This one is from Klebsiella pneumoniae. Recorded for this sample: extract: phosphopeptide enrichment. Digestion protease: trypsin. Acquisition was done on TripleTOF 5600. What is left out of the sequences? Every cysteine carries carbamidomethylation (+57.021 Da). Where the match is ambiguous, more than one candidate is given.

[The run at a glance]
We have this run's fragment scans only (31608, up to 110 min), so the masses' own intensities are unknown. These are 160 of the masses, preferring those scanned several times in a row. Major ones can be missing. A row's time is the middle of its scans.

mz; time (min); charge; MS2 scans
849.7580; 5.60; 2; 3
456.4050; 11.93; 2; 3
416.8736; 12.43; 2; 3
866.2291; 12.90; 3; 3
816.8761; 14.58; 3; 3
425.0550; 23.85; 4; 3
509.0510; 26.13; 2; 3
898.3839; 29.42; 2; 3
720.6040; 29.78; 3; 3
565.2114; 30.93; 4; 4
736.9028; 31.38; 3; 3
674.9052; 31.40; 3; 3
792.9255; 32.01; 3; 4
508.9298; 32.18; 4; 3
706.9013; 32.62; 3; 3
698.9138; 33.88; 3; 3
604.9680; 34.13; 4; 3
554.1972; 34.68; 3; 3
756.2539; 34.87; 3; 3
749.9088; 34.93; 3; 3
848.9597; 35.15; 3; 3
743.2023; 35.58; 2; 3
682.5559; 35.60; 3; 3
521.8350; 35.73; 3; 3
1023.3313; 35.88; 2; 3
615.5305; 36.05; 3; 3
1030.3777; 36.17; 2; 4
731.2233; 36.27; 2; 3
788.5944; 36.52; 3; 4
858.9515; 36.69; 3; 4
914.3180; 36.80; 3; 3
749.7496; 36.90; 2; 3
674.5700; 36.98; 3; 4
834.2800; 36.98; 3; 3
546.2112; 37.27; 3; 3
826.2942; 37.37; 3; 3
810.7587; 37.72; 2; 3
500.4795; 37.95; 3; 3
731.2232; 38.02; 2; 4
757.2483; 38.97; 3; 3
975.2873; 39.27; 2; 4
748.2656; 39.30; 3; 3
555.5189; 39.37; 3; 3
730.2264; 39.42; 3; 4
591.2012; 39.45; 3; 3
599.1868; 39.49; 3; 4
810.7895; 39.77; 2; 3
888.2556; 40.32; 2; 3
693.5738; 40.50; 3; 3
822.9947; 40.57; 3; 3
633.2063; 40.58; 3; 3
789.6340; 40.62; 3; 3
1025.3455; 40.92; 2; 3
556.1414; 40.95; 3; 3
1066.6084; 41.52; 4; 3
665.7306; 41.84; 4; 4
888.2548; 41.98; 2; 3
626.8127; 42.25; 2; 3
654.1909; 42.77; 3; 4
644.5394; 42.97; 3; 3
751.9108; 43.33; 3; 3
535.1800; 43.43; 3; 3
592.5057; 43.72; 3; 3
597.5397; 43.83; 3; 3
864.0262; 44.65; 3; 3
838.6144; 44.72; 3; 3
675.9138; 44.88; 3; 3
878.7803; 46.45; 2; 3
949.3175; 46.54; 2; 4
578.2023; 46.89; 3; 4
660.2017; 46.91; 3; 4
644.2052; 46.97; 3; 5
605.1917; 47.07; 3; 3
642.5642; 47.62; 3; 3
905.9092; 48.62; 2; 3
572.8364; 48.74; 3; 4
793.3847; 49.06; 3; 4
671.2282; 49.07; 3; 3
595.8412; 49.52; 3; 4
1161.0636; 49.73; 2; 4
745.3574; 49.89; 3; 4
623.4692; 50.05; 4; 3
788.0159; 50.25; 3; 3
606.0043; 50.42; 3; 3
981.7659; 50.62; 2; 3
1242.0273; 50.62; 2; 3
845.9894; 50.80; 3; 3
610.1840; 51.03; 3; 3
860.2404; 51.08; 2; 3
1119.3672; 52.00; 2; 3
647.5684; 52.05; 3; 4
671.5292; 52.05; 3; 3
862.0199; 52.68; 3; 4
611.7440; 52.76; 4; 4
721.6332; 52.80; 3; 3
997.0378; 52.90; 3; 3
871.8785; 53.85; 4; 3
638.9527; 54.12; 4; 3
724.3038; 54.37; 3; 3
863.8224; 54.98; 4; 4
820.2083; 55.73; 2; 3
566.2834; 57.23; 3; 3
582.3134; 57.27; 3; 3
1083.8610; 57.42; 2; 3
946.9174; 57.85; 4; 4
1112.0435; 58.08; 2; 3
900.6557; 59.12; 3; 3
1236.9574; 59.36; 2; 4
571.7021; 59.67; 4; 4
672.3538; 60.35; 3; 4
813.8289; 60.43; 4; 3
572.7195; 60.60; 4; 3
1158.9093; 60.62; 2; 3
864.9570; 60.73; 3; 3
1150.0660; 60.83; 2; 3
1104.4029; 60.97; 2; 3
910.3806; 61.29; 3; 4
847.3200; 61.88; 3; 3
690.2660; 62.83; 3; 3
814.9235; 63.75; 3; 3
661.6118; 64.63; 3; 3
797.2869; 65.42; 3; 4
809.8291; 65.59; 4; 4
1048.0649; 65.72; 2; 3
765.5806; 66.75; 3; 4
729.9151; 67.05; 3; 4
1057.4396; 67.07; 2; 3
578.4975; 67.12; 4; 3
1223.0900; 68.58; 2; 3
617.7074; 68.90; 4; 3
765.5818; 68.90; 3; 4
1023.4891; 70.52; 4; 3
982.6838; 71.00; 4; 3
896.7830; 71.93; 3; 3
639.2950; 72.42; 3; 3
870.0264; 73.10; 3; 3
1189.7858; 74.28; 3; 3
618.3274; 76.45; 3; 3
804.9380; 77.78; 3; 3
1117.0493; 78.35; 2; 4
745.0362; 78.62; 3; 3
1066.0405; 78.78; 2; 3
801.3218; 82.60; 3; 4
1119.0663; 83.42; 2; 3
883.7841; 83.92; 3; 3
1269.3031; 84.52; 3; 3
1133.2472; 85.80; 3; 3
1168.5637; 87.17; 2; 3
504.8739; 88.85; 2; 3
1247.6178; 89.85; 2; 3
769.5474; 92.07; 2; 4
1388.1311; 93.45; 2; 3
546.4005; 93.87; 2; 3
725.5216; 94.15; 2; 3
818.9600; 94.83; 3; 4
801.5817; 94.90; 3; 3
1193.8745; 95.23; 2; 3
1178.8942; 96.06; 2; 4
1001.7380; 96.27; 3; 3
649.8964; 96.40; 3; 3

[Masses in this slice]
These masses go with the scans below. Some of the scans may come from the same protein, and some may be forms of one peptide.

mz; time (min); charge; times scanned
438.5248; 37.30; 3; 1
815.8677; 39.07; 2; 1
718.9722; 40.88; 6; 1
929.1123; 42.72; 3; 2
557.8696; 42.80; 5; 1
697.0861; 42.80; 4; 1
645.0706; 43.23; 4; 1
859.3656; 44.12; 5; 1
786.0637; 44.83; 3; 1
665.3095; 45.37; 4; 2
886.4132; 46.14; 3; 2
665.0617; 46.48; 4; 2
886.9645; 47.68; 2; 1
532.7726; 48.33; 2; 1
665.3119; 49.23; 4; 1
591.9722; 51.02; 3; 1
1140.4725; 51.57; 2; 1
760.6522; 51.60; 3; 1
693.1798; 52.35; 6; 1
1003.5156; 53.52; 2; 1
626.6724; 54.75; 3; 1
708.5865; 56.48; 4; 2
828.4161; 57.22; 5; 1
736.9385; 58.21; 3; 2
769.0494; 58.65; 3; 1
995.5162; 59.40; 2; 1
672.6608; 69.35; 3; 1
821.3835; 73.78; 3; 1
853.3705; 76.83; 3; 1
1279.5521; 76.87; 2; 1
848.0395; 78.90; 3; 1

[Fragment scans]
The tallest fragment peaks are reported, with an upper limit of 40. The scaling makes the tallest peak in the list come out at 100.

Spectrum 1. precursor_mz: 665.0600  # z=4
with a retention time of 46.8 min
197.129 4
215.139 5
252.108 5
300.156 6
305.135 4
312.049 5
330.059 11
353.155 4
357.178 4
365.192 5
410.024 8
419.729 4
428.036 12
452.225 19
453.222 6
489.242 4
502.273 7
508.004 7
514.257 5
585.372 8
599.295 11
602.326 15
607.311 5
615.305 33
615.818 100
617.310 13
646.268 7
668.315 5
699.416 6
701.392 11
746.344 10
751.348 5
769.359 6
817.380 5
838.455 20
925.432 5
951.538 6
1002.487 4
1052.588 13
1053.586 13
Proposed sequence: HNLPHNSLNFVFHGGSGSS[+79.9663]AQEIK, probability 0.35; HNLPHNSLNFVFHGGSGS[+79.9663]SAQEIK, probability 0.30; HNLPHNSLNFVFHGGS[+79.9663]GSSAQEIK, probability 0.25
Protein: Fructose-bisphosphate aldolase (fbaA_1, A0A2V3KFD2)
Fragment matches for the leading candidate:
ion	m/z
b2	252.11
b5++	300.16
b6++	357.18
b3	365.19
b9++	514.26
b5	599.30
y11-H3PO4	1002.49
Looks chimeric with: HSQVFSTAEDNQSAVTIHVLQGER/4 at m/z 664.08, with b3 353.16, b4 452.23, y4 489.24, y5 602.33, y6 701.39, y7 838.46, y8 951.54, y9 1052.59

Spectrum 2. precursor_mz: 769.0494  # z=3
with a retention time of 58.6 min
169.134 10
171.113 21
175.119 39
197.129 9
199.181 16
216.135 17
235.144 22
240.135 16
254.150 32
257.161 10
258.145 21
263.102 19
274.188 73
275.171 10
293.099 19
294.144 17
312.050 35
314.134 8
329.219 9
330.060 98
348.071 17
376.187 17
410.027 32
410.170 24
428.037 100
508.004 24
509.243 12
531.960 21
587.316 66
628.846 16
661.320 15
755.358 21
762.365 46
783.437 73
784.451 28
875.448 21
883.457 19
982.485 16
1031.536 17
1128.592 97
Proposed sequence: MS[+79.9663]KIFDFVKPGVITGDDVQK isolated at M+1, probability 0.90
Protein: Fructose-bisphosphate aldolase (fbaA_1, A0A2V3KFD2)
Fragment matches:
ion	m/z
int(PGV)	254.15
y2-H2O	257.16
y2-NH3	258.15
y2	275.17
int(IFD)	376.19
int(FDF)	410.17
int(FDFV)	509.24
y12++	628.85
y6	661.32
y7	762.37
y8	875.45
y10	1031.54
y11	1128.59

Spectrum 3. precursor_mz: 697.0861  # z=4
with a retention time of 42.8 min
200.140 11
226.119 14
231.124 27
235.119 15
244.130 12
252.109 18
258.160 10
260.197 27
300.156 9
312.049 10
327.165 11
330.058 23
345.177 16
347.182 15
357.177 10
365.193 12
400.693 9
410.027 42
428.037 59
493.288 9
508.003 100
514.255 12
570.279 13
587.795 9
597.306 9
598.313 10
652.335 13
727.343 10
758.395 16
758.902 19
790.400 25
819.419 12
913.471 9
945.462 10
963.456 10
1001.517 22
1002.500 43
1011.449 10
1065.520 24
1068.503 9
Proposed sequence: not identified

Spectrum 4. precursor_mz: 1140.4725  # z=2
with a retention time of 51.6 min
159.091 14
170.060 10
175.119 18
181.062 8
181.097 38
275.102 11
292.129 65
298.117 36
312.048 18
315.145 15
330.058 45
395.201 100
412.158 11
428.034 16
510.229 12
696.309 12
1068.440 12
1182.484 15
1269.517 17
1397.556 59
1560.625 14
Proposed sequence: YQWQNYGASNENEWDGYR, probability 0.99
Protein: Nucleoside-specific channel-forming protein Tsx (tsx, P40786)
Fragment matches:
ion	m/z
immonium W	159.09
y1	175.12
b2-NH3	275.10
b2	292.13
int(QW)	315.15
y3	395.20
y4	510.23
y5	696.31
y8	1068.44
y9	1182.48
y10	1269.52
y12	1397.56
y13	1560.63

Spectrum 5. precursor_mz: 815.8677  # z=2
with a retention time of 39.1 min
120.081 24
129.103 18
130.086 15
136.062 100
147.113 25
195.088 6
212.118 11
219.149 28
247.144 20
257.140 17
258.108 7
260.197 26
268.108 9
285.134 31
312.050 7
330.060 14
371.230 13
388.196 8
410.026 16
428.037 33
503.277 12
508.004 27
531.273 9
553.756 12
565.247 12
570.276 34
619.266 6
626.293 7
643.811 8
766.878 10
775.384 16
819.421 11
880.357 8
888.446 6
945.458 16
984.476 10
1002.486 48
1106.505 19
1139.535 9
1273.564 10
Proposed sequence: FVFHGGS[+79.9663]GSSAQEIK, probability 0.85; FVFHGGSGSS[+79.9663]AQEIK, probability 0.05; FVFHGGSGS[+79.9663]SAQEIK, probability 0.05
Protein: Fructose-bisphosphate aldolase (fbaA_1, A0A2V3KFD2)
Fragment matches for the leading candidate:
ion	m/z
immonium F	120.08
y1-H2O	129.10
y1-NH3	130.09
y1	147.11
int(HG)	195.09
a2	219.15
b2	247.14
int(FH-CO)	257.14
int(QE)	258.11
y2	260.20
int(FH)	285.13
y3-H2O	371.23
a4	503.28
b4	531.27
y12++	619.27
y13-H3PO4++	643.81
precursor-H3PO4++	766.88
y8	819.42
y9-H3PO4	888.45
y10-H3PO4	945.46
y11-H3PO4	1002.49
y12-H3PO4	1139.54
b13-H3PO4	1273.56

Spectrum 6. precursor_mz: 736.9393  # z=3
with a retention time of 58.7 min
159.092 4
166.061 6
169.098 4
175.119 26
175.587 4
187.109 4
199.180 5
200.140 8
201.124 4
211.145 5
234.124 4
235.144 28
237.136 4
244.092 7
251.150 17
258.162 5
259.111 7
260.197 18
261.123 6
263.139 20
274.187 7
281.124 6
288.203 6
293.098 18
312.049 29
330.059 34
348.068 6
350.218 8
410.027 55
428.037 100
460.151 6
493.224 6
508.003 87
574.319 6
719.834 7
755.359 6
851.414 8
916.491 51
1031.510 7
Proposed sequence: unassigned

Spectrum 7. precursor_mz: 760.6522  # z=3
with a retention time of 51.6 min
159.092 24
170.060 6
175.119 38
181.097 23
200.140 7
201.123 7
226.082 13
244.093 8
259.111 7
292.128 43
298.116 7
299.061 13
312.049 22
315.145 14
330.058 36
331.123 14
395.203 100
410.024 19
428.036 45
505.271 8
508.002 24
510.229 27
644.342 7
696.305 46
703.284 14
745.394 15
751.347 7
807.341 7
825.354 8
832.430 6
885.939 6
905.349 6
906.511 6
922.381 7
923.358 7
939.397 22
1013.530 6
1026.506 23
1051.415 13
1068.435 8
Same neutral mass as scan 4, at another charge and at about the same time. The peaks in common include that scan's b2, y1, y3, y4, y5 and y8.
Proposed sequence: YQWQNYGASNENEWDGYR, probability 0.90
Protein: Nucleoside-specific channel-forming protein Tsx (tsx, P40786)
Fragment matches:
ion	m/z
immonium W	159.09
y1	175.12
int(NE-H2O)	226.08
int(NE)	244.09
b2	292.13
int(QW)	315.15
int(SNE)	331.12
y3	395.20
y4	510.23
y5	696.31
b5-NH3	703.28
y6-H2O	807.34
y6	825.35
b7-H2O	922.38
b7-NH3	923.36
y7	939.40
y8-NH3	1051.42
y8	1068.44

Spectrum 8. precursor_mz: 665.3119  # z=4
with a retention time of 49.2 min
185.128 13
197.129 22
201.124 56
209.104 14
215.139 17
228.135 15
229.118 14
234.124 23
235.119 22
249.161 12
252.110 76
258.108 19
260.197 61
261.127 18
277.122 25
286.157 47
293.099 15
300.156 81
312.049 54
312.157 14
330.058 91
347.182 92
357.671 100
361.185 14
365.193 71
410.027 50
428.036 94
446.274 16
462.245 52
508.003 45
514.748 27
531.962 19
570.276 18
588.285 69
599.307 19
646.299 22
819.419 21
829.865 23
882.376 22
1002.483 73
Proposed sequence: HNLPHNSLNFVFHGGS[+79.9663]GSSAQEIK isolated at M+1, probability 0.60; HNLPHNSLNFVFHGGSGSS[+79.9663]AQEIK isolated at M+1, probability 0.05; HNLPHNS[+79.9663]LNFVFHGGSGSSAQEIK isolated at M+1, probability 0.05
Protein: Fructose-bisphosphate aldolase (fbaA_1, A0A2V3KFD2), if the peptide is right
Fragment matches for the leading candidate:
ion	m/z
b2	252.11
y2	260.20
y5-NH3++	286.16
b5++	300.16
b3-H2O	347.18
int(NFV)	361.19
b3	365.19
b4	462.25
y12-H3PO4++	570.28
b5	599.31
y8	819.42
y11-H3PO4	1002.48

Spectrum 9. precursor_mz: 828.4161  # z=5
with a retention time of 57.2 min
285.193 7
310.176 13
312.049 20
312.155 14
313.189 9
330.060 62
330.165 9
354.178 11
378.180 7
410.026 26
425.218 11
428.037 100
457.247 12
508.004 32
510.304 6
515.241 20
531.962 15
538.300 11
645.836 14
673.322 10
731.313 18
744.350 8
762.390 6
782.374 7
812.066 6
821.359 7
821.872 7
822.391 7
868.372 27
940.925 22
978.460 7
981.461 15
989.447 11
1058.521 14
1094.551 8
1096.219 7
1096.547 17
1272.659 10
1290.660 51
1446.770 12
Proposed sequence: TDVPQGAAILGAISGAHHVHQMAEHYGVPVILHTDHCAK, probability 0.60
Protein: Fructose-bisphosphate aldolase (fbaA_1, A0A2V3KFD2), if the peptide is right
Fragment matches:
ion	m/z
int(DVP)	312.16
int(GAAI)	313.19
int(PQGA)	354.18
y3	378.18
y4	515.24
int(PQGAAI)	538.30
y11++	645.84
y6	731.31
y7	868.37
y8	981.46
y9	1094.55
b22++	1096.55
y11-H2O	1272.66
y11	1290.66
y13	1446.77

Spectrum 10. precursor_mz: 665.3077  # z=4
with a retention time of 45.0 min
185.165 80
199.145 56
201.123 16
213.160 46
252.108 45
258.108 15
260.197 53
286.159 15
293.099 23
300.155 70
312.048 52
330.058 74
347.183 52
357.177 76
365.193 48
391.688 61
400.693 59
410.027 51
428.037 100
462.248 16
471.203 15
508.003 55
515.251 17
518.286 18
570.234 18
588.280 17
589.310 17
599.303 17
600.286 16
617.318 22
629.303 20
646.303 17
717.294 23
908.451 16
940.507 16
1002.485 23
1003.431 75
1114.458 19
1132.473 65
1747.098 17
Proposed sequence: HNLPHNSLN[+0.9840]FVFHGGSGS[+79.9663]SAQEIK, probability 0.75; HNLPHNSLNFVFHGGSGS[+79.9663]SAQ[+0.9840]EIK, probability 0.10
Protein: Fructose-bisphosphate aldolase (fbaA_1, A0A2V3KFD2)
Fragment matches for the leading candidate:
ion	m/z
b2	252.11
y2	260.20
y5-NH3++	286.16
b5++	300.16
b3-H2O	347.18
b6++	357.18
b3	365.19
b7-H2O++	391.69
b7++	400.69
b4	462.25
b10++	588.28
b5	599.30
b11-NH3++	629.30
y11-H3PO4	1002.49

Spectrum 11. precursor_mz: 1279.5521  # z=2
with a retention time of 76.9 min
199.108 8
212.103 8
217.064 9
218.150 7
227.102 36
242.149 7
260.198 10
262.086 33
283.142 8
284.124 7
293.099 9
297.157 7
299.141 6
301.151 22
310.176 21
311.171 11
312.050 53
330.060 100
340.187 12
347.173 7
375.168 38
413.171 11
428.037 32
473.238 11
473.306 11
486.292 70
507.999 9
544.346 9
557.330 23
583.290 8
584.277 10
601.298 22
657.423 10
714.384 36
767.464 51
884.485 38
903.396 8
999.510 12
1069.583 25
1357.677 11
Proposed sequence: M[+15.9949]NIDTDTQWAT[+79.9663]WDGILQYYK, probability 0.55; M[+15.9949]NIDTDT[+79.9663]QWATWDGILQYYK, probability 0.25; M[+15.9949]NIDT[+79.9663]DTQWATWDGILQYYK, probability 0.10
Protein: Fructose-bisphosphate aldolase (fbaA_1, A0A2V3KFD2)
Fragment matches for the leading candidate:
ion	m/z
b2	262.09
y2	310.18
b3-CH4SO	311.17
a3	347.17
b3	375.17
y3	473.24
y4-H2O	583.29
y4-NH3	584.28
y4	601.30
y5	714.38
y7	884.49
y8	999.51

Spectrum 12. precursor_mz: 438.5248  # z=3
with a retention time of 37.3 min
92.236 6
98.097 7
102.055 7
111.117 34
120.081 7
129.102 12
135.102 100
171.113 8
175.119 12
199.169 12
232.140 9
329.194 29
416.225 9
Proposed sequence: KT[+79.9663]GEECISPGR, probability 0.50; KTGEECIS[+79.9663]PGR, probability 0.40
Protein: Uncharacterized protein (IE991_29920, A0A927D8W1)
Fragment matches for the leading candidate:
ion	m/z
immonium E	102.06
y1	175.12
y2	232.14
y3	329.19
y4	416.23

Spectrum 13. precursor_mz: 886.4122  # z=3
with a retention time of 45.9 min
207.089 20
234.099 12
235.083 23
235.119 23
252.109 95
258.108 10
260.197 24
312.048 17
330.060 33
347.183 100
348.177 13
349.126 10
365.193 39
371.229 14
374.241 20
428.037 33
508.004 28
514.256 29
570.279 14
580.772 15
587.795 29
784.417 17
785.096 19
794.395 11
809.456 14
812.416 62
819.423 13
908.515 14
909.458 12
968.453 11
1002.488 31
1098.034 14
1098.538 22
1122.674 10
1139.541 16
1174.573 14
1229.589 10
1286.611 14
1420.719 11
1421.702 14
Proposed sequence: HNLPHNSLNFVFHGGS[+79.9663]GSSAQEIK, probability 0.80
Protein: Fructose-bisphosphate aldolase (fbaA_1, A0A2V3KFD2), if the peptide is right
Fragment matches:
ion	m/z
b2-H2O	234.10
b2-NH3	235.08
int(PH)	235.12
b2	252.11
int(QE)	258.11
y2	260.20
b3-H2O	347.18
b6-H2O++	348.18
b3	365.19
y3-H2O	371.23
b9++	514.26
y12-H3PO4++	570.28
b10++	587.80
y8	819.42
y11-H3PO4	1002.49
y21-H3PO4++	1098.03
y21-H3PO4++ isotope	1098.54
y12-H3PO4	1139.54
b10	1174.57
y13-H3PO4	1286.61
b12	1420.72

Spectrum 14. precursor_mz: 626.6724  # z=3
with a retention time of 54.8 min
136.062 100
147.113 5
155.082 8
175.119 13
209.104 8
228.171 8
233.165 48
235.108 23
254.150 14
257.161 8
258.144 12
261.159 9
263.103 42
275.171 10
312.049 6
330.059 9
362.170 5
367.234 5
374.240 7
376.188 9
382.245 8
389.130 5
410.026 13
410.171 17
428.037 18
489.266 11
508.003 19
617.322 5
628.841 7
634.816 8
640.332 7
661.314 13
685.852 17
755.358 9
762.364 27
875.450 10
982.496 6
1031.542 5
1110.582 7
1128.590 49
Proposed sequence: IFDFVKPGVITGDDVQK, probability 0.99
Protein: Fructose-bisphosphate aldolase (fbaA_1, A0A2V3KFD2)
Fragment matches:
ion	m/z
y1	147.11
a2	233.17
int(PGV)	254.15
y2-H2O	257.16
y2-NH3	258.14
b2	261.16
y2	275.17
int(DFV)	362.17
int(PGVI)	367.23
y3	374.24
b3	376.19
int(VKPG)	382.25
int(TGDD)	389.13
int(FDF)	410.17
y4	489.27
y12++	628.84
y6	661.31
y7	762.36
y8	875.45
y10	1031.54
y11-H2O	1110.58
y11	1128.59

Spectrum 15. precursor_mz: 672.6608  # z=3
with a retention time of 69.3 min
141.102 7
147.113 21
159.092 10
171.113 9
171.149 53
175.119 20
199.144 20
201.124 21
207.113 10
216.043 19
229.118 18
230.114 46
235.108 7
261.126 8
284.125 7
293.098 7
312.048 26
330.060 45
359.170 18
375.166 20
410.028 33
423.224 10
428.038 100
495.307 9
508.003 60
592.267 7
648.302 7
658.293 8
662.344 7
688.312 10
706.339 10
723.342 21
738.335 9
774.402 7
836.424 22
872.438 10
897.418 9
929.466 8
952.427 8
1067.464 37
Proposed sequence: GRAPLY[+79.9663]VDDILWNFEK, probability 0.99
Protein: Thioredoxin/glutathione peroxidase BtuE (btuE, A0A7X1HTK0)
Fragment matches:
ion	m/z
y1	147.11
immonium W	159.09
immonium Y(ph)	216.04
y3	423.22
b5	495.31
y5	723.34
b6	738.34
y6	836.42
b8	952.43
b9	1067.46

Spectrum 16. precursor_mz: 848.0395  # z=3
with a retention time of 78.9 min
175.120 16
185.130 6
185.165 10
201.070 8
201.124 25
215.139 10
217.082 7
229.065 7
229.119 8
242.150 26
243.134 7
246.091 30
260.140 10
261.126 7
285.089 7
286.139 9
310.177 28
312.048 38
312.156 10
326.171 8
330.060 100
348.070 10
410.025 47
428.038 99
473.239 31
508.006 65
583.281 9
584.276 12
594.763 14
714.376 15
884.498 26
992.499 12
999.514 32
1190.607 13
Proposed sequence: MNIDTDTQWAT[+79.9663]WDGILQYYK, probability 0.65; MNIDTDT[+79.9663]QWATWDGILQYYK, probability 0.10; MNIDT[+79.9663]DTQWATWDGILQYYK, probability 0.10
Protein: Fructose-bisphosphate aldolase (fbaA_1, A0A2V3KFD2)
Fragment matches for the leading candidate:
ion	m/z
b2-NH3	229.07
b2	246.09
int(DGI)	286.14
y2	310.18
y3	473.24
y4-NH3	584.28
y5	714.38
y7	884.50
y8	999.51

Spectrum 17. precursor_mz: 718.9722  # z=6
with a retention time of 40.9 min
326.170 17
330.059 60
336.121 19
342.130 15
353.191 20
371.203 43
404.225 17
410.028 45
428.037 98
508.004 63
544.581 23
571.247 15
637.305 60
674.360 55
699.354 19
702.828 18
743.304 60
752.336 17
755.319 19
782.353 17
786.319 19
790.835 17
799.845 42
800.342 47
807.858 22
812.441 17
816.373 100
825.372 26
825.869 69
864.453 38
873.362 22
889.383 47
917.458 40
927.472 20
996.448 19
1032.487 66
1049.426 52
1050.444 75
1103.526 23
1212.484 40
Proposed sequence: ELTVHHIDHDHSNNPEDGSNWEM[+15.9949]LCLYCHDHEHSK, probability 0.90
Protein: Putative HNH nuclease YajD (NCTC13465_02149, A0A2X3FCE6)
Fragment matches:
ion	m/z
b3-H2O	326.17
int(PED)	342.13
y3-H2O	353.19
y3	371.20
y5	637.31
b6-H2O	699.35
y11++	743.30
y6	752.34
y12-H2O++	790.84
y12++	799.85
y12++ isotope	800.34
b7-H2O	812.44
b14-H2O++	816.37
b14++	825.37
y13++	873.36
y7	889.38
b8-H2O	927.47
y8	1049.43
y9	1212.48
Looks chimeric with: DGYADGWAQAGTAR/2 at m/z 719.82, with b3 336.12, y4 404.23, y7 674.36, y9 917.46, y10 1032.49, y11 1103.53

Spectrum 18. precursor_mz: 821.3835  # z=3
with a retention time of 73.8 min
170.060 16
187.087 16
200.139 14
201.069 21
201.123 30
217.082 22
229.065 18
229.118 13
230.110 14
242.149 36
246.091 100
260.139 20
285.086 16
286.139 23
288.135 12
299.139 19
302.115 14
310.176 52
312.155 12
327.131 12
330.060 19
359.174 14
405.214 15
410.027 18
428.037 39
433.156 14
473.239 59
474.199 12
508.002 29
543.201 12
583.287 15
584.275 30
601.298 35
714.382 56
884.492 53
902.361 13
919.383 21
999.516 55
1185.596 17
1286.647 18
Proposed sequence: MNIDTDTQWATWDGILQYYK, probability 0.99
Protein: Fructose-bisphosphate aldolase (fbaA_1, A0A2V3KFD2)
Fragment matches:
ion	m/z
int(ID-CO)	201.12
int(DT)	217.08
b2-NH3	229.07
int(ID)	229.12
int(LQ)	242.15
b2	246.09
int(TW-CO)	260.14
int(DGI)	286.14
int(TW)	288.14
int(WD)	302.12
y2	310.18
b3	359.17
int(LQY)	405.21
int(DTDT)	433.16
y3	473.24
b4	474.20
y4-H2O	583.29
y4-NH3	584.28
y4	601.30
y5	714.38
y7	884.49
b8-NH3	902.36
b8	919.38
y8	999.52
y9	1185.60
y10	1286.65

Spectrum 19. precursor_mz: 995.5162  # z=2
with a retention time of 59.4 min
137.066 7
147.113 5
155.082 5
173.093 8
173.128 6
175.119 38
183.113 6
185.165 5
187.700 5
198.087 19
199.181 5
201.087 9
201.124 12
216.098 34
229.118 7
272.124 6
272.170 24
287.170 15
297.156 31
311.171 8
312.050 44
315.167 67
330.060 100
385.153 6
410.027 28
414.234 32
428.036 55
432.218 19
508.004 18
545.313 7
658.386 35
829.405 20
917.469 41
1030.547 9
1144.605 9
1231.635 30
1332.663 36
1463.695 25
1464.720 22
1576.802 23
Proposed sequence: NTVVIMTSNLGSDLIQER, probability 0.99
Protein: Chaperone protein ClpB (clpB, A6TCK0)
Fragment matches:
ion	m/z
int(TV-CO)	173.13
y1	175.12
int(TV-H2O)	183.11
b2-H2O	198.09
int(TV)	201.12
b2	216.10
int(DL)	229.12
a3	287.17
b3-H2O	297.16
b3	315.17
b4	414.23
y3	432.22
y4	545.31
y5	658.39
b8-NH3	829.41
y8	917.47
y9	1030.55
y10	1144.61
y11	1231.64
b13	1332.66
y13	1463.70
y14	1576.80

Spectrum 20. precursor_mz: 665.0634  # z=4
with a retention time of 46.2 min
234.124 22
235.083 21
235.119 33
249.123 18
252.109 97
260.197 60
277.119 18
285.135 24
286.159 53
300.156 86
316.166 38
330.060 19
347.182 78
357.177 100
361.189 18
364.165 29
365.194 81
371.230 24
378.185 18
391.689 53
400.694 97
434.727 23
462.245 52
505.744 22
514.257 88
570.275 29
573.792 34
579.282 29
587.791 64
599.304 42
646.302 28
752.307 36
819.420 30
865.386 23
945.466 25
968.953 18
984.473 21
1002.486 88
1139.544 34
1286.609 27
Proposed sequence: HNLPHNSLNFVFHGGS[+79.9663]GSSAQEIK, probability 0.85; HNLPHNSLNFVFHGGSGSS[+79.9663]AQEIK, probability 0.10; HNLPHNSLNFVFHGGSGS[+79.9663]SAQEIK, probability 0.05
Protein: Fructose-bisphosphate aldolase (fbaA_1, A0A2V3KFD2)
Fragment matches for the leading candidate:
ion	m/z
b2-NH3	235.08
int(PH)	235.12
b2	252.11
y2	260.20
int(FH)	285.14
y5-NH3++	286.16
b5++	300.16
b3-H2O	347.18
b6++	357.18
int(NFV)	361.19
b3	365.19
y3-H2O	371.23
b7-H2O++	391.69
b7++	400.69
b4	462.25
b9-NH3++	505.74
b9++	514.26
y12-H3PO4++	570.28
b10-NH3++	579.28
b10++	587.79
b5	599.30
y8	819.42
y10-H3PO4	945.47
y11-H3PO4	1002.49
y12-H3PO4	1139.54
y13-H3PO4	1286.61

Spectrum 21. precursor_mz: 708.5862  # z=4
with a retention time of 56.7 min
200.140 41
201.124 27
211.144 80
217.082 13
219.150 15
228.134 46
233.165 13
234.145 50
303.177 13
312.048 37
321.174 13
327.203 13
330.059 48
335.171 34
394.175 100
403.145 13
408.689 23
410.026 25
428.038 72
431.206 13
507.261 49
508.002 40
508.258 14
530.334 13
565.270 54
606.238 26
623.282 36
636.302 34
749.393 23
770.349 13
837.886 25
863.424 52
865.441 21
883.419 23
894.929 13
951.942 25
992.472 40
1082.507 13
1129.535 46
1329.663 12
Proposed sequence: PLFSSHM[+15.9949]IDLSEESLHENIEICSK, probability 0.99
Protein: Fructose-bisphosphate aldolase (fbaA_1, A0A2V3KFD2)
Fragment matches:
ion	m/z
int(NI-CO)	200.14
int(LS)	201.12
b2	211.14
int(SE)	217.08
int(NI)	228.13
y2	234.15
b6++	335.17
y3	394.18
b7++	408.69
y4	507.26
y9++	565.27
y5	636.30
y6	749.39
y14++	837.89
y7	863.42
y16++	951.94
y8	992.47
y9	1129.54
y11	1329.66

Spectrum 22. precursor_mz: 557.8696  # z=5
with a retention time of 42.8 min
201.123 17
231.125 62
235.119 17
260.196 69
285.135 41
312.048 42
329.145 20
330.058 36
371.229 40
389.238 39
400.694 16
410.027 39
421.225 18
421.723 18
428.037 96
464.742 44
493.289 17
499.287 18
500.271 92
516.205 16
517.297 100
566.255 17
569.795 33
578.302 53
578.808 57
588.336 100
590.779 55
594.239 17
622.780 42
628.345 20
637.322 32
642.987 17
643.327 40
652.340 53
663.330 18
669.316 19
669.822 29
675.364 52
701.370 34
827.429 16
Compared with scan 20, the neutral mass is about 128.09 Da heavier. The peaks in common include scan 20's y2. Moved by the same mass, divided by the ion's charge: scan 20's b3 to 493.29 (b4 here), b6++ to 421.23 (b7++ here), b7++ to 464.74 (b8++ here), b9++ to 578.30 (b10++ here).
Proposed sequence: KHNLPHNSLNFVFHGGSGS[+79.9663]SAQEIK, probability 0.55; KHNLPHNSLNFVFHGGS[+79.9663]GSSAQEIK, probability 0.35
Protein: Fructose-bisphosphate aldolase (fbaA_1, A0A2V3KFD2)
Fragment matches for the leading candidate:
ion	m/z
int(SL)	201.12
int(PH)	235.12
y2	260.20
int(FH)	285.14
int(AQE)	329.15
y3-H2O	371.23
y3	389.24
b7++	421.23
b7++ isotope	421.72
b8++	464.74
b4	493.29
y4-H2O	499.29
y4-NH3	500.27
y4	517.30
b10-NH3++	569.80
b10++	578.30
b10++ isotope	578.81
y5	588.34
b11-NH3++	643.33
y6	675.36
b12++	701.37

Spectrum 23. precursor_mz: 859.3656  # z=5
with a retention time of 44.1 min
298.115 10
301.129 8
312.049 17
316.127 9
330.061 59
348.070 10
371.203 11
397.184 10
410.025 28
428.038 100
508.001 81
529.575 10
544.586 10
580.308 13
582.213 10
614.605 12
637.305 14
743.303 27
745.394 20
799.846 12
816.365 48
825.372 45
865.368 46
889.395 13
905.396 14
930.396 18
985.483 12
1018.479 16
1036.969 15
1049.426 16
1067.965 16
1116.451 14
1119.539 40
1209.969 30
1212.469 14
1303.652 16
Against scan 17, this peptide measures about 16.00 Da lighter. The peaks in common include that scan's b14++, y3, y5, y7, y8, y9, y11++ and y12++. Moved by the same mass, divided by the ion's charge: that scan's y13++ to 865.37.
Proposed sequence: ELTVHHIDHDHSNNPEDGSNWEMLCLYCHDHEHSK, probability 0.90
Protein: Putative HNH nuclease YajD (NCTC13465_02149, A0A2X3FCE6)
Fragment matches:
ion	m/z
int(SNN-H2O)	298.12
int(SNN)	316.13
y3	371.20
b5	580.31
y5	637.31
y11++	743.30
y12++	799.85
b14-H2O++	816.37
b14++	825.37
y13++	865.37
y7	889.40
y8	1049.43
b19++	1067.97
y9	1212.47

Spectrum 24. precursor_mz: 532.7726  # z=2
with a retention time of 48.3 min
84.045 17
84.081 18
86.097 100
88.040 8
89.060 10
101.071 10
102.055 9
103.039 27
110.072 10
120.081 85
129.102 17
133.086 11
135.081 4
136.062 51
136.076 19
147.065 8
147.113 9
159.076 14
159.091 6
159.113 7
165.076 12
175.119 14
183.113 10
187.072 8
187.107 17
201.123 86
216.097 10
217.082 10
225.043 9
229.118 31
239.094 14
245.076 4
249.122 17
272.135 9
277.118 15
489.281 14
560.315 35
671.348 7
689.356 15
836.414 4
Proposed sequence: DLFEASLNR, probability 0.99
Protein: Globin (FZ929_05475, A0A5C2LJG9)
Fragment matches:
ion	m/z
immonium E-H2O	84.05
immonium L/I	86.10
a1	88.04
immonium E	102.06
immonium F	120.08
int(AS)	159.08
y1	175.12
a2	201.12
b2	229.12
int(FE-CO)	249.12
y2-NH3	272.14
int(FE)	277.12
y4	489.28
y5	560.32
y6-H2O	671.35
y6	689.36

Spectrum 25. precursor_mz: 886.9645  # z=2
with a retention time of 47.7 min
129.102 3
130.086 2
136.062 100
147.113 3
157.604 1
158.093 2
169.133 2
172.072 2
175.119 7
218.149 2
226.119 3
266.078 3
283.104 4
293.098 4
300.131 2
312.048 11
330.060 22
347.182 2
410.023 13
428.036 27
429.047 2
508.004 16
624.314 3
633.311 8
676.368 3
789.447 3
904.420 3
Proposed sequence: NGQQLDLNTLGNSSLAK, probability 0.90
Protein: DUF2501 domain-containing protein (GJJ08_023265, A0A7X2GPA9)
Fragment matches:
ion	m/z
y1-H2O	129.10
y1-NH3	130.09
y1	147.11
b2	172.07
y2	218.15
b3-NH3	283.10
b3	300.13
y7	676.37
y8	789.45

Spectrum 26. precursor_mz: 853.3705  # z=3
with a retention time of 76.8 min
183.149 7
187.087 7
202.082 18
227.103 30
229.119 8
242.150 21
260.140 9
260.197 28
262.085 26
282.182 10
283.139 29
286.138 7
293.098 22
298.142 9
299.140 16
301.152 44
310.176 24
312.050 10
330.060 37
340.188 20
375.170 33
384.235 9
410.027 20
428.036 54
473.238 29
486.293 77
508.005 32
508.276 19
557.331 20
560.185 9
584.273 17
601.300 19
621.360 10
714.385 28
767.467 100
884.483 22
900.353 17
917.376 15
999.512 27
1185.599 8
Relative to scan 18, the neutral mass is about 95.96 Da heavier. Recurring here: scan 18's y2, y3, y4, y5, y7, y8 and y9.
Proposed sequence: M[+15.9949]NIDTDTQWAT[+79.9663]WDGILQYYK, probability 0.65; M[+15.9949]NIDTDT[+79.9663]QWATWDGILQYYK, probability 0.15; M[+15.9949]NIDT[+79.9663]DTQWATWDGILQYYK, probability 0.10
Protein: Fructose-bisphosphate aldolase (fbaA_1, A0A2V3KFD2)
Fragment matches for the leading candidate:
ion	m/z
b2	262.09
int(DGI)	286.14
y4++	301.15
y2	310.18
b3	375.17
y3	473.24
y4-NH3	584.27
y4	601.30
y5	714.39
y7	884.48
b8-H2O	917.38
y8	999.51
y9	1185.60

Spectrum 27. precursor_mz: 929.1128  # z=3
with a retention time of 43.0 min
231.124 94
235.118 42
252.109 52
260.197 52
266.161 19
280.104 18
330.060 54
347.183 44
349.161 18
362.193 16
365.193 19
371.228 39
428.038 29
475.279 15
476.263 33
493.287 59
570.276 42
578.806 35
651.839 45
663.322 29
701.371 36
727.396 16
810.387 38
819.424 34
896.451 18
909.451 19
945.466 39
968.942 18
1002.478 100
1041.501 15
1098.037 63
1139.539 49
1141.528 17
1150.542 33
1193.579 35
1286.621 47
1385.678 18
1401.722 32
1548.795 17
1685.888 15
Relative to scan 20, the neutral mass is about 128.09 Da heavier. Shared peaks include that scan's y2 and y8. Shifted by that mass, divided by the ion's charge: that scan's b3 to 493.29 (b4 here), b5 to 727.40 (b6 here), b10++ to 651.84 (b11++ here).
Proposed sequence: KHNLPHNSLNFVFHGGS[+79.9663]GSSAQEIK, probability 0.75; KHNLPHNSLNFVFHGGSGSS[+79.9663]AQEIK, probability 0.10; KHNLPHNSLNFVFHGGSGS[+79.9663]SAQEIK, probability 0.05
Protein: Fructose-bisphosphate aldolase (fbaA_1, A0A2V3KFD2)
Fragment matches for the leading candidate:
ion	m/z
int(PH)	235.12
int(HN)	252.11
y2	260.20
b2	266.16
int(PHN)	349.16
b3-H2O	362.19
int(HNL)	365.19
y3-H2O	371.23
b4-H2O	475.28
b4-NH3	476.26
b4	493.29
y12-H3PO4++	570.28
b11++	651.84
int(PHNSLN)	663.32
b12++	701.37
b6	727.40
y8	819.42
precursor-H3PO4+++	896.45
y10-H3PO4	945.47
y11-H3PO4	1002.48
y21-H3PO4++	1098.04
y12-H3PO4	1139.54
y13-H3PO4	1286.62
y14-H3PO4	1385.68
b12	1401.72
b13	1548.80
b14	1685.89

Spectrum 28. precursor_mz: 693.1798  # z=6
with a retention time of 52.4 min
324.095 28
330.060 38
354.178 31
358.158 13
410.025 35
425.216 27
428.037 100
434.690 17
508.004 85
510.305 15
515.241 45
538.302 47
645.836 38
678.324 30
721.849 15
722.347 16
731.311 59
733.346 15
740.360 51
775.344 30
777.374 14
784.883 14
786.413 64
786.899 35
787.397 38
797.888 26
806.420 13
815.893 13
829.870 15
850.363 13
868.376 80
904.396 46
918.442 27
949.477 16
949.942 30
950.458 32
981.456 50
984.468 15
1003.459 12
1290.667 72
Proposed sequence: TDVPQGAAILGAISGAHHVHQM[+15.9949]AEHYGVPVILHTDHCAK, probability 0.60
Protein: Fructose-bisphosphate aldolase (fbaA_1, A0A2V3KFD2), if the peptide is right
Fragment matches:
ion	m/z
int(PQGA)	354.18
int(PQGAA)	425.22
y7++	434.69
y4	515.24
int(PQGAAI)	538.30
y11++	645.84
b8-H2O	722.35
y6	731.31
b8	740.36
y7-H2O	850.36
y7	868.38
y8	981.46
y11	1290.67

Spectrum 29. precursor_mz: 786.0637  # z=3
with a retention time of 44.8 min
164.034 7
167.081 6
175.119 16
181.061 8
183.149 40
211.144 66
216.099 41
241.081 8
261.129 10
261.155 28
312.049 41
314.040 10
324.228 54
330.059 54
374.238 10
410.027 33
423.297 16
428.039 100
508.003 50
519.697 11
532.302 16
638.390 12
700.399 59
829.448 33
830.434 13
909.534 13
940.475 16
Proposed sequence: SQPIIVVDGSGM[+15.9949]QAQEPASALNK, probability 0.90
Protein: Rhodanese-related sulfurtransferase (yibN, A0A378FW16)
Fragment matches:
ion	m/z
b2	216.10
y2	261.16
int(PII)	324.23
y3	374.24
int(PIIV)	423.30
y5	532.30
b6	638.39
y7	700.40
y8	829.45
y9-NH3	940.48

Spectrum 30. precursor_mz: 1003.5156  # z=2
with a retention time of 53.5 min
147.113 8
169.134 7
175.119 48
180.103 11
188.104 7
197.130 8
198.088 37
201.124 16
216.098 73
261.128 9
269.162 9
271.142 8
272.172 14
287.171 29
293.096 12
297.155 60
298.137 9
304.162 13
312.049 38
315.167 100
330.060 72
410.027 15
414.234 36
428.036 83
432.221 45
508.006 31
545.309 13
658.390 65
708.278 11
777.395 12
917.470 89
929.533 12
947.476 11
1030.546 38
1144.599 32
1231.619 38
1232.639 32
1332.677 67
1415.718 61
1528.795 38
Compared with scan 19, the neutral mass is about 16.00 Da heavier. The peaks in common include that scan's y1, y3, y4, y5, y8, y9, y10 and y11.
Proposed sequence: NTVVIM[+15.9949]TSNLGSDLIQER, probability 0.99
Protein: Chaperone protein ClpB (clpB, A6TCK0)
Fragment matches:
ion	m/z
y1	175.12
a2	188.10
b2-H2O	198.09
int(TV)	201.12
b2	216.10
int(IM[+15.9949])	261.13
a3	287.17
b3-H2O	297.16
b3-NH3	298.14
y2	304.16
b3	315.17
b4	414.23
y3	432.22
y4	545.31
y5	658.39
y8	917.47
y9	1030.55
y10	1144.60
y11	1231.62
y12	1332.68
y13-CH4SO	1415.72
y14-CH4SO	1528.80

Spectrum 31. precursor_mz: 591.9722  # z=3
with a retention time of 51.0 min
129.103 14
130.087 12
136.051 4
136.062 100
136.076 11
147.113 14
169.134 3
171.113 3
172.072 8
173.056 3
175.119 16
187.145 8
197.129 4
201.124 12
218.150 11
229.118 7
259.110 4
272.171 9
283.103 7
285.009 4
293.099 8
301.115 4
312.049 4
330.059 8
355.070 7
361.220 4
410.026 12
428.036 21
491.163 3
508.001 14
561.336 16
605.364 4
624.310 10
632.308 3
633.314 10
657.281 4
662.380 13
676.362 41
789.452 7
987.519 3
Compared with scan 25, the neutral mass is about 0.98 Da heavier. Recurring here: scan 25's y1, y2, y7 and y8. Shifted by that mass: that scan's b2 to 173.06, b3 to 301.12.
Proposed sequence: N[+0.9840]GQQLDLNTLGNSSLAK, probability 0.85
Protein: DUF2501 domain-containing protein (GJJ08_023265, A0A7X2GPA9)
Fragment matches:
ion	m/z
y1-H2O	129.10
y1-NH3	130.09
y1	147.11
b2	173.06
y2-NH3	201.12
y2	218.15
b3-H2O	283.10
b3	301.12
b6	657.28
y7	676.36
y8	789.45
y10-NH3	987.52

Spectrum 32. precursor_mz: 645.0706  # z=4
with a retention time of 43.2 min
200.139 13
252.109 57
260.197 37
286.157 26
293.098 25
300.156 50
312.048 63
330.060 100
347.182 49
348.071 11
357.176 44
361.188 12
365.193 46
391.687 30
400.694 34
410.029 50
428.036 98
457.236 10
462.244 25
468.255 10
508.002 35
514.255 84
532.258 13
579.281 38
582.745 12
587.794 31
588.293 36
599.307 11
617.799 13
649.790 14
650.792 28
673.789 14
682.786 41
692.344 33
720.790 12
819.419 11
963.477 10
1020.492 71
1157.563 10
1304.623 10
Against scan 20, the neutral mass is about 79.97 Da lighter. The peaks in common include scan 20's b5, b5++, b6++, b7++, b9++, b10++, y2 and y8.
Proposed sequence: HNLPHNSLNFVFHGGSGSSAQEIK, probability 0.99
Protein: Fructose-bisphosphate aldolase (fbaA_1, A0A2V3KFD2)
Fragment matches:
ion	m/z
b2	252.11
y2	260.20
y5-NH3++	286.16
b5++	300.16
b3-H2O	347.18
b6++	357.18
int(NFV)	361.19
b3	365.19
b7-H2O++	391.69
b7++	400.69
b8++	457.24
b4	462.24
b9++	514.26
y12++	579.28
b10++	587.79
b10++ isotope	588.29
b5	599.31
y8	819.42
y10	963.48
y11	1020.49
y12	1157.56
y13	1304.62

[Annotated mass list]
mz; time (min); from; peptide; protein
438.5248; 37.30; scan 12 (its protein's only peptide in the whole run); KT[+79.9663]GEECISPGR (site uncertain); Uncharacterized protein (A0A927D8W1) (rests on one peptide)
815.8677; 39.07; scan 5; FVFHGGS[+79.9663]GSSAQEIK (site uncertain); Fructose-bisphosphate aldolase (A0A2V3KFD2)
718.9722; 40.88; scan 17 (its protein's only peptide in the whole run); ELTVHHIDHDHSNNPEDGSNWEM[+15.9949]LCLYCHDHEHSK; Putative HNH nuclease YajD (A0A2X3FCE6) (rests on one peptide)
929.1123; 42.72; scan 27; KHNLPHNSLNFVFHGGS[+79.9663]GSSAQEIK (site uncertain); Fructose-bisphosphate aldolase (A0A2V3KFD2)
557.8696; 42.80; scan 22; KHNLPHNSLNFVFHGGSGS[+79.9663]SAQEIK (site uncertain); Fructose-bisphosphate aldolase (A0A2V3KFD2)
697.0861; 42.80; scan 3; unlabelled; -
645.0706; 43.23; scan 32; HNLPHNSLNFVFHGGSGSSAQEIK; Fructose-bisphosphate aldolase (A0A2V3KFD2)
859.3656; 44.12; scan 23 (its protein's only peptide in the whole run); ELTVHHIDHDHSNNPEDGSNWEMLCLYCHDHEHSK; Putative HNH nuclease YajD (A0A2X3FCE6) (rests on one peptide)
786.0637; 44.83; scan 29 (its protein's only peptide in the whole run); SQPIIVVDGSGM[+15.9949]QAQEPASALNK; yibN (rests on one peptide)
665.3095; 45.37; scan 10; HNLPHNSLN[+0.9840]FVFHGGSGS[+79.9663]SAQEIK (uncertain); Fructose-bisphosphate aldolase (A0A2V3KFD2)
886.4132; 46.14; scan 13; HNLPHNSLNFVFHGGS[+79.9663]GSSAQEIK (uncertain); Fructose-bisphosphate aldolase (A0A2V3KFD2), if the peptide is right
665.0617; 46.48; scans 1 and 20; HNLPHNSLNFVFHGGS[+79.9663]GSSAQEIK (site uncertain); Fructose-bisphosphate aldolase (A0A2V3KFD2)
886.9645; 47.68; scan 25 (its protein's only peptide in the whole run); NGQQLDLNTLGNSSLAK; DUF2501 domain-containing protein (A0A7X2GPA9) (rests on one peptide)
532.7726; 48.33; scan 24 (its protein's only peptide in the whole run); DLFEASLNR; Globin (A0A5C2LJG9) (rests on one peptide)
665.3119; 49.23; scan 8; HNLPHNSLNFVFHGGS[+79.9663]GSSAQEIK isolated at M+1 (uncertain); Fructose-bisphosphate aldolase (A0A2V3KFD2), if the peptide is right
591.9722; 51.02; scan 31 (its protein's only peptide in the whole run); N[+0.9840]GQQLDLNTLGNSSLAK; DUF2501 domain-containing protein (A0A7X2GPA9) (rests on one peptide)
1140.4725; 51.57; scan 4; YQWQNYGASNENEWDGYR; tsx
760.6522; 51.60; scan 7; YQWQNYGASNENEWDGYR; tsx
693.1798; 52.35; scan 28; TDVPQGAAILGAISGAHHVHQM[+15.9949]AEHYGVPVILHTDHCAK (uncertain); Fructose-bisphosphate aldolase (A0A2V3KFD2), if the peptide is right
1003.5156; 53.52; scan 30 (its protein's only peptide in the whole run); NTVVIM[+15.9949]TSNLGSDLIQER; clpB (rests on one peptide)
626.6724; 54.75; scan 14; IFDFVKPGVITGDDVQK; Fructose-bisphosphate aldolase (A0A2V3KFD2)
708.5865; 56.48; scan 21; PLFSSHM[+15.9949]IDLSEESLHENIEICSK; Fructose-bisphosphate aldolase (A0A2V3KFD2)
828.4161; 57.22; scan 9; TDVPQGAAILGAISGAHHVHQMAEHYGVPVILHTDHCAK (uncertain); Fructose-bisphosphate aldolase (A0A2V3KFD2), if the peptide is right
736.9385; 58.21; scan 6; unlabelled; -
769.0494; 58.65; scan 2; MS[+79.9663]KIFDFVKPGVITGDDVQK isolated at M+1; Fructose-bisphosphate aldolase (A0A2V3KFD2)
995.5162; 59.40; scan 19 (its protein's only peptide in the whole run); NTVVIMTSNLGSDLIQER; clpB (rests on one peptide)
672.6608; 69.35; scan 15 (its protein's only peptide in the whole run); GRAPLY[+79.9663]VDDILWNFEK; btuE (rests on one peptide)
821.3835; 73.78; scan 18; MNIDTDTQWATWDGILQYYK; Fructose-bisphosphate aldolase (A0A2V3KFD2)
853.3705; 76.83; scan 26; M[+15.9949]NIDTDTQWAT[+79.9663]WDGILQYYK (site uncertain); Fructose-bisphosphate aldolase (A0A2V3KFD2)
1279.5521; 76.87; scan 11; M[+15.9949]NIDTDTQWAT[+79.9663]WDGILQYYK (site uncertain); Fructose-bisphosphate aldolase (A0A2V3KFD2)
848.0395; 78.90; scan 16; MNIDTDTQWAT[+79.9663]WDGILQYYK (site uncertain); Fructose-bisphosphate aldolase (A0A2V3KFD2)

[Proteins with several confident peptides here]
- Scans 1, 2, 5, 10, 11, 14, 16, 18, 20, 21, 22, 26, 27 and 32: 7 peptides of Fructose-bisphosphate aldolase (fbaA_1, A0A2V3KFD2). These scans cover residues 1-20, 137-160, 252-276 and 286-305 of its 359 residues. Scans 8, 9, 13 and 28 may belong here too.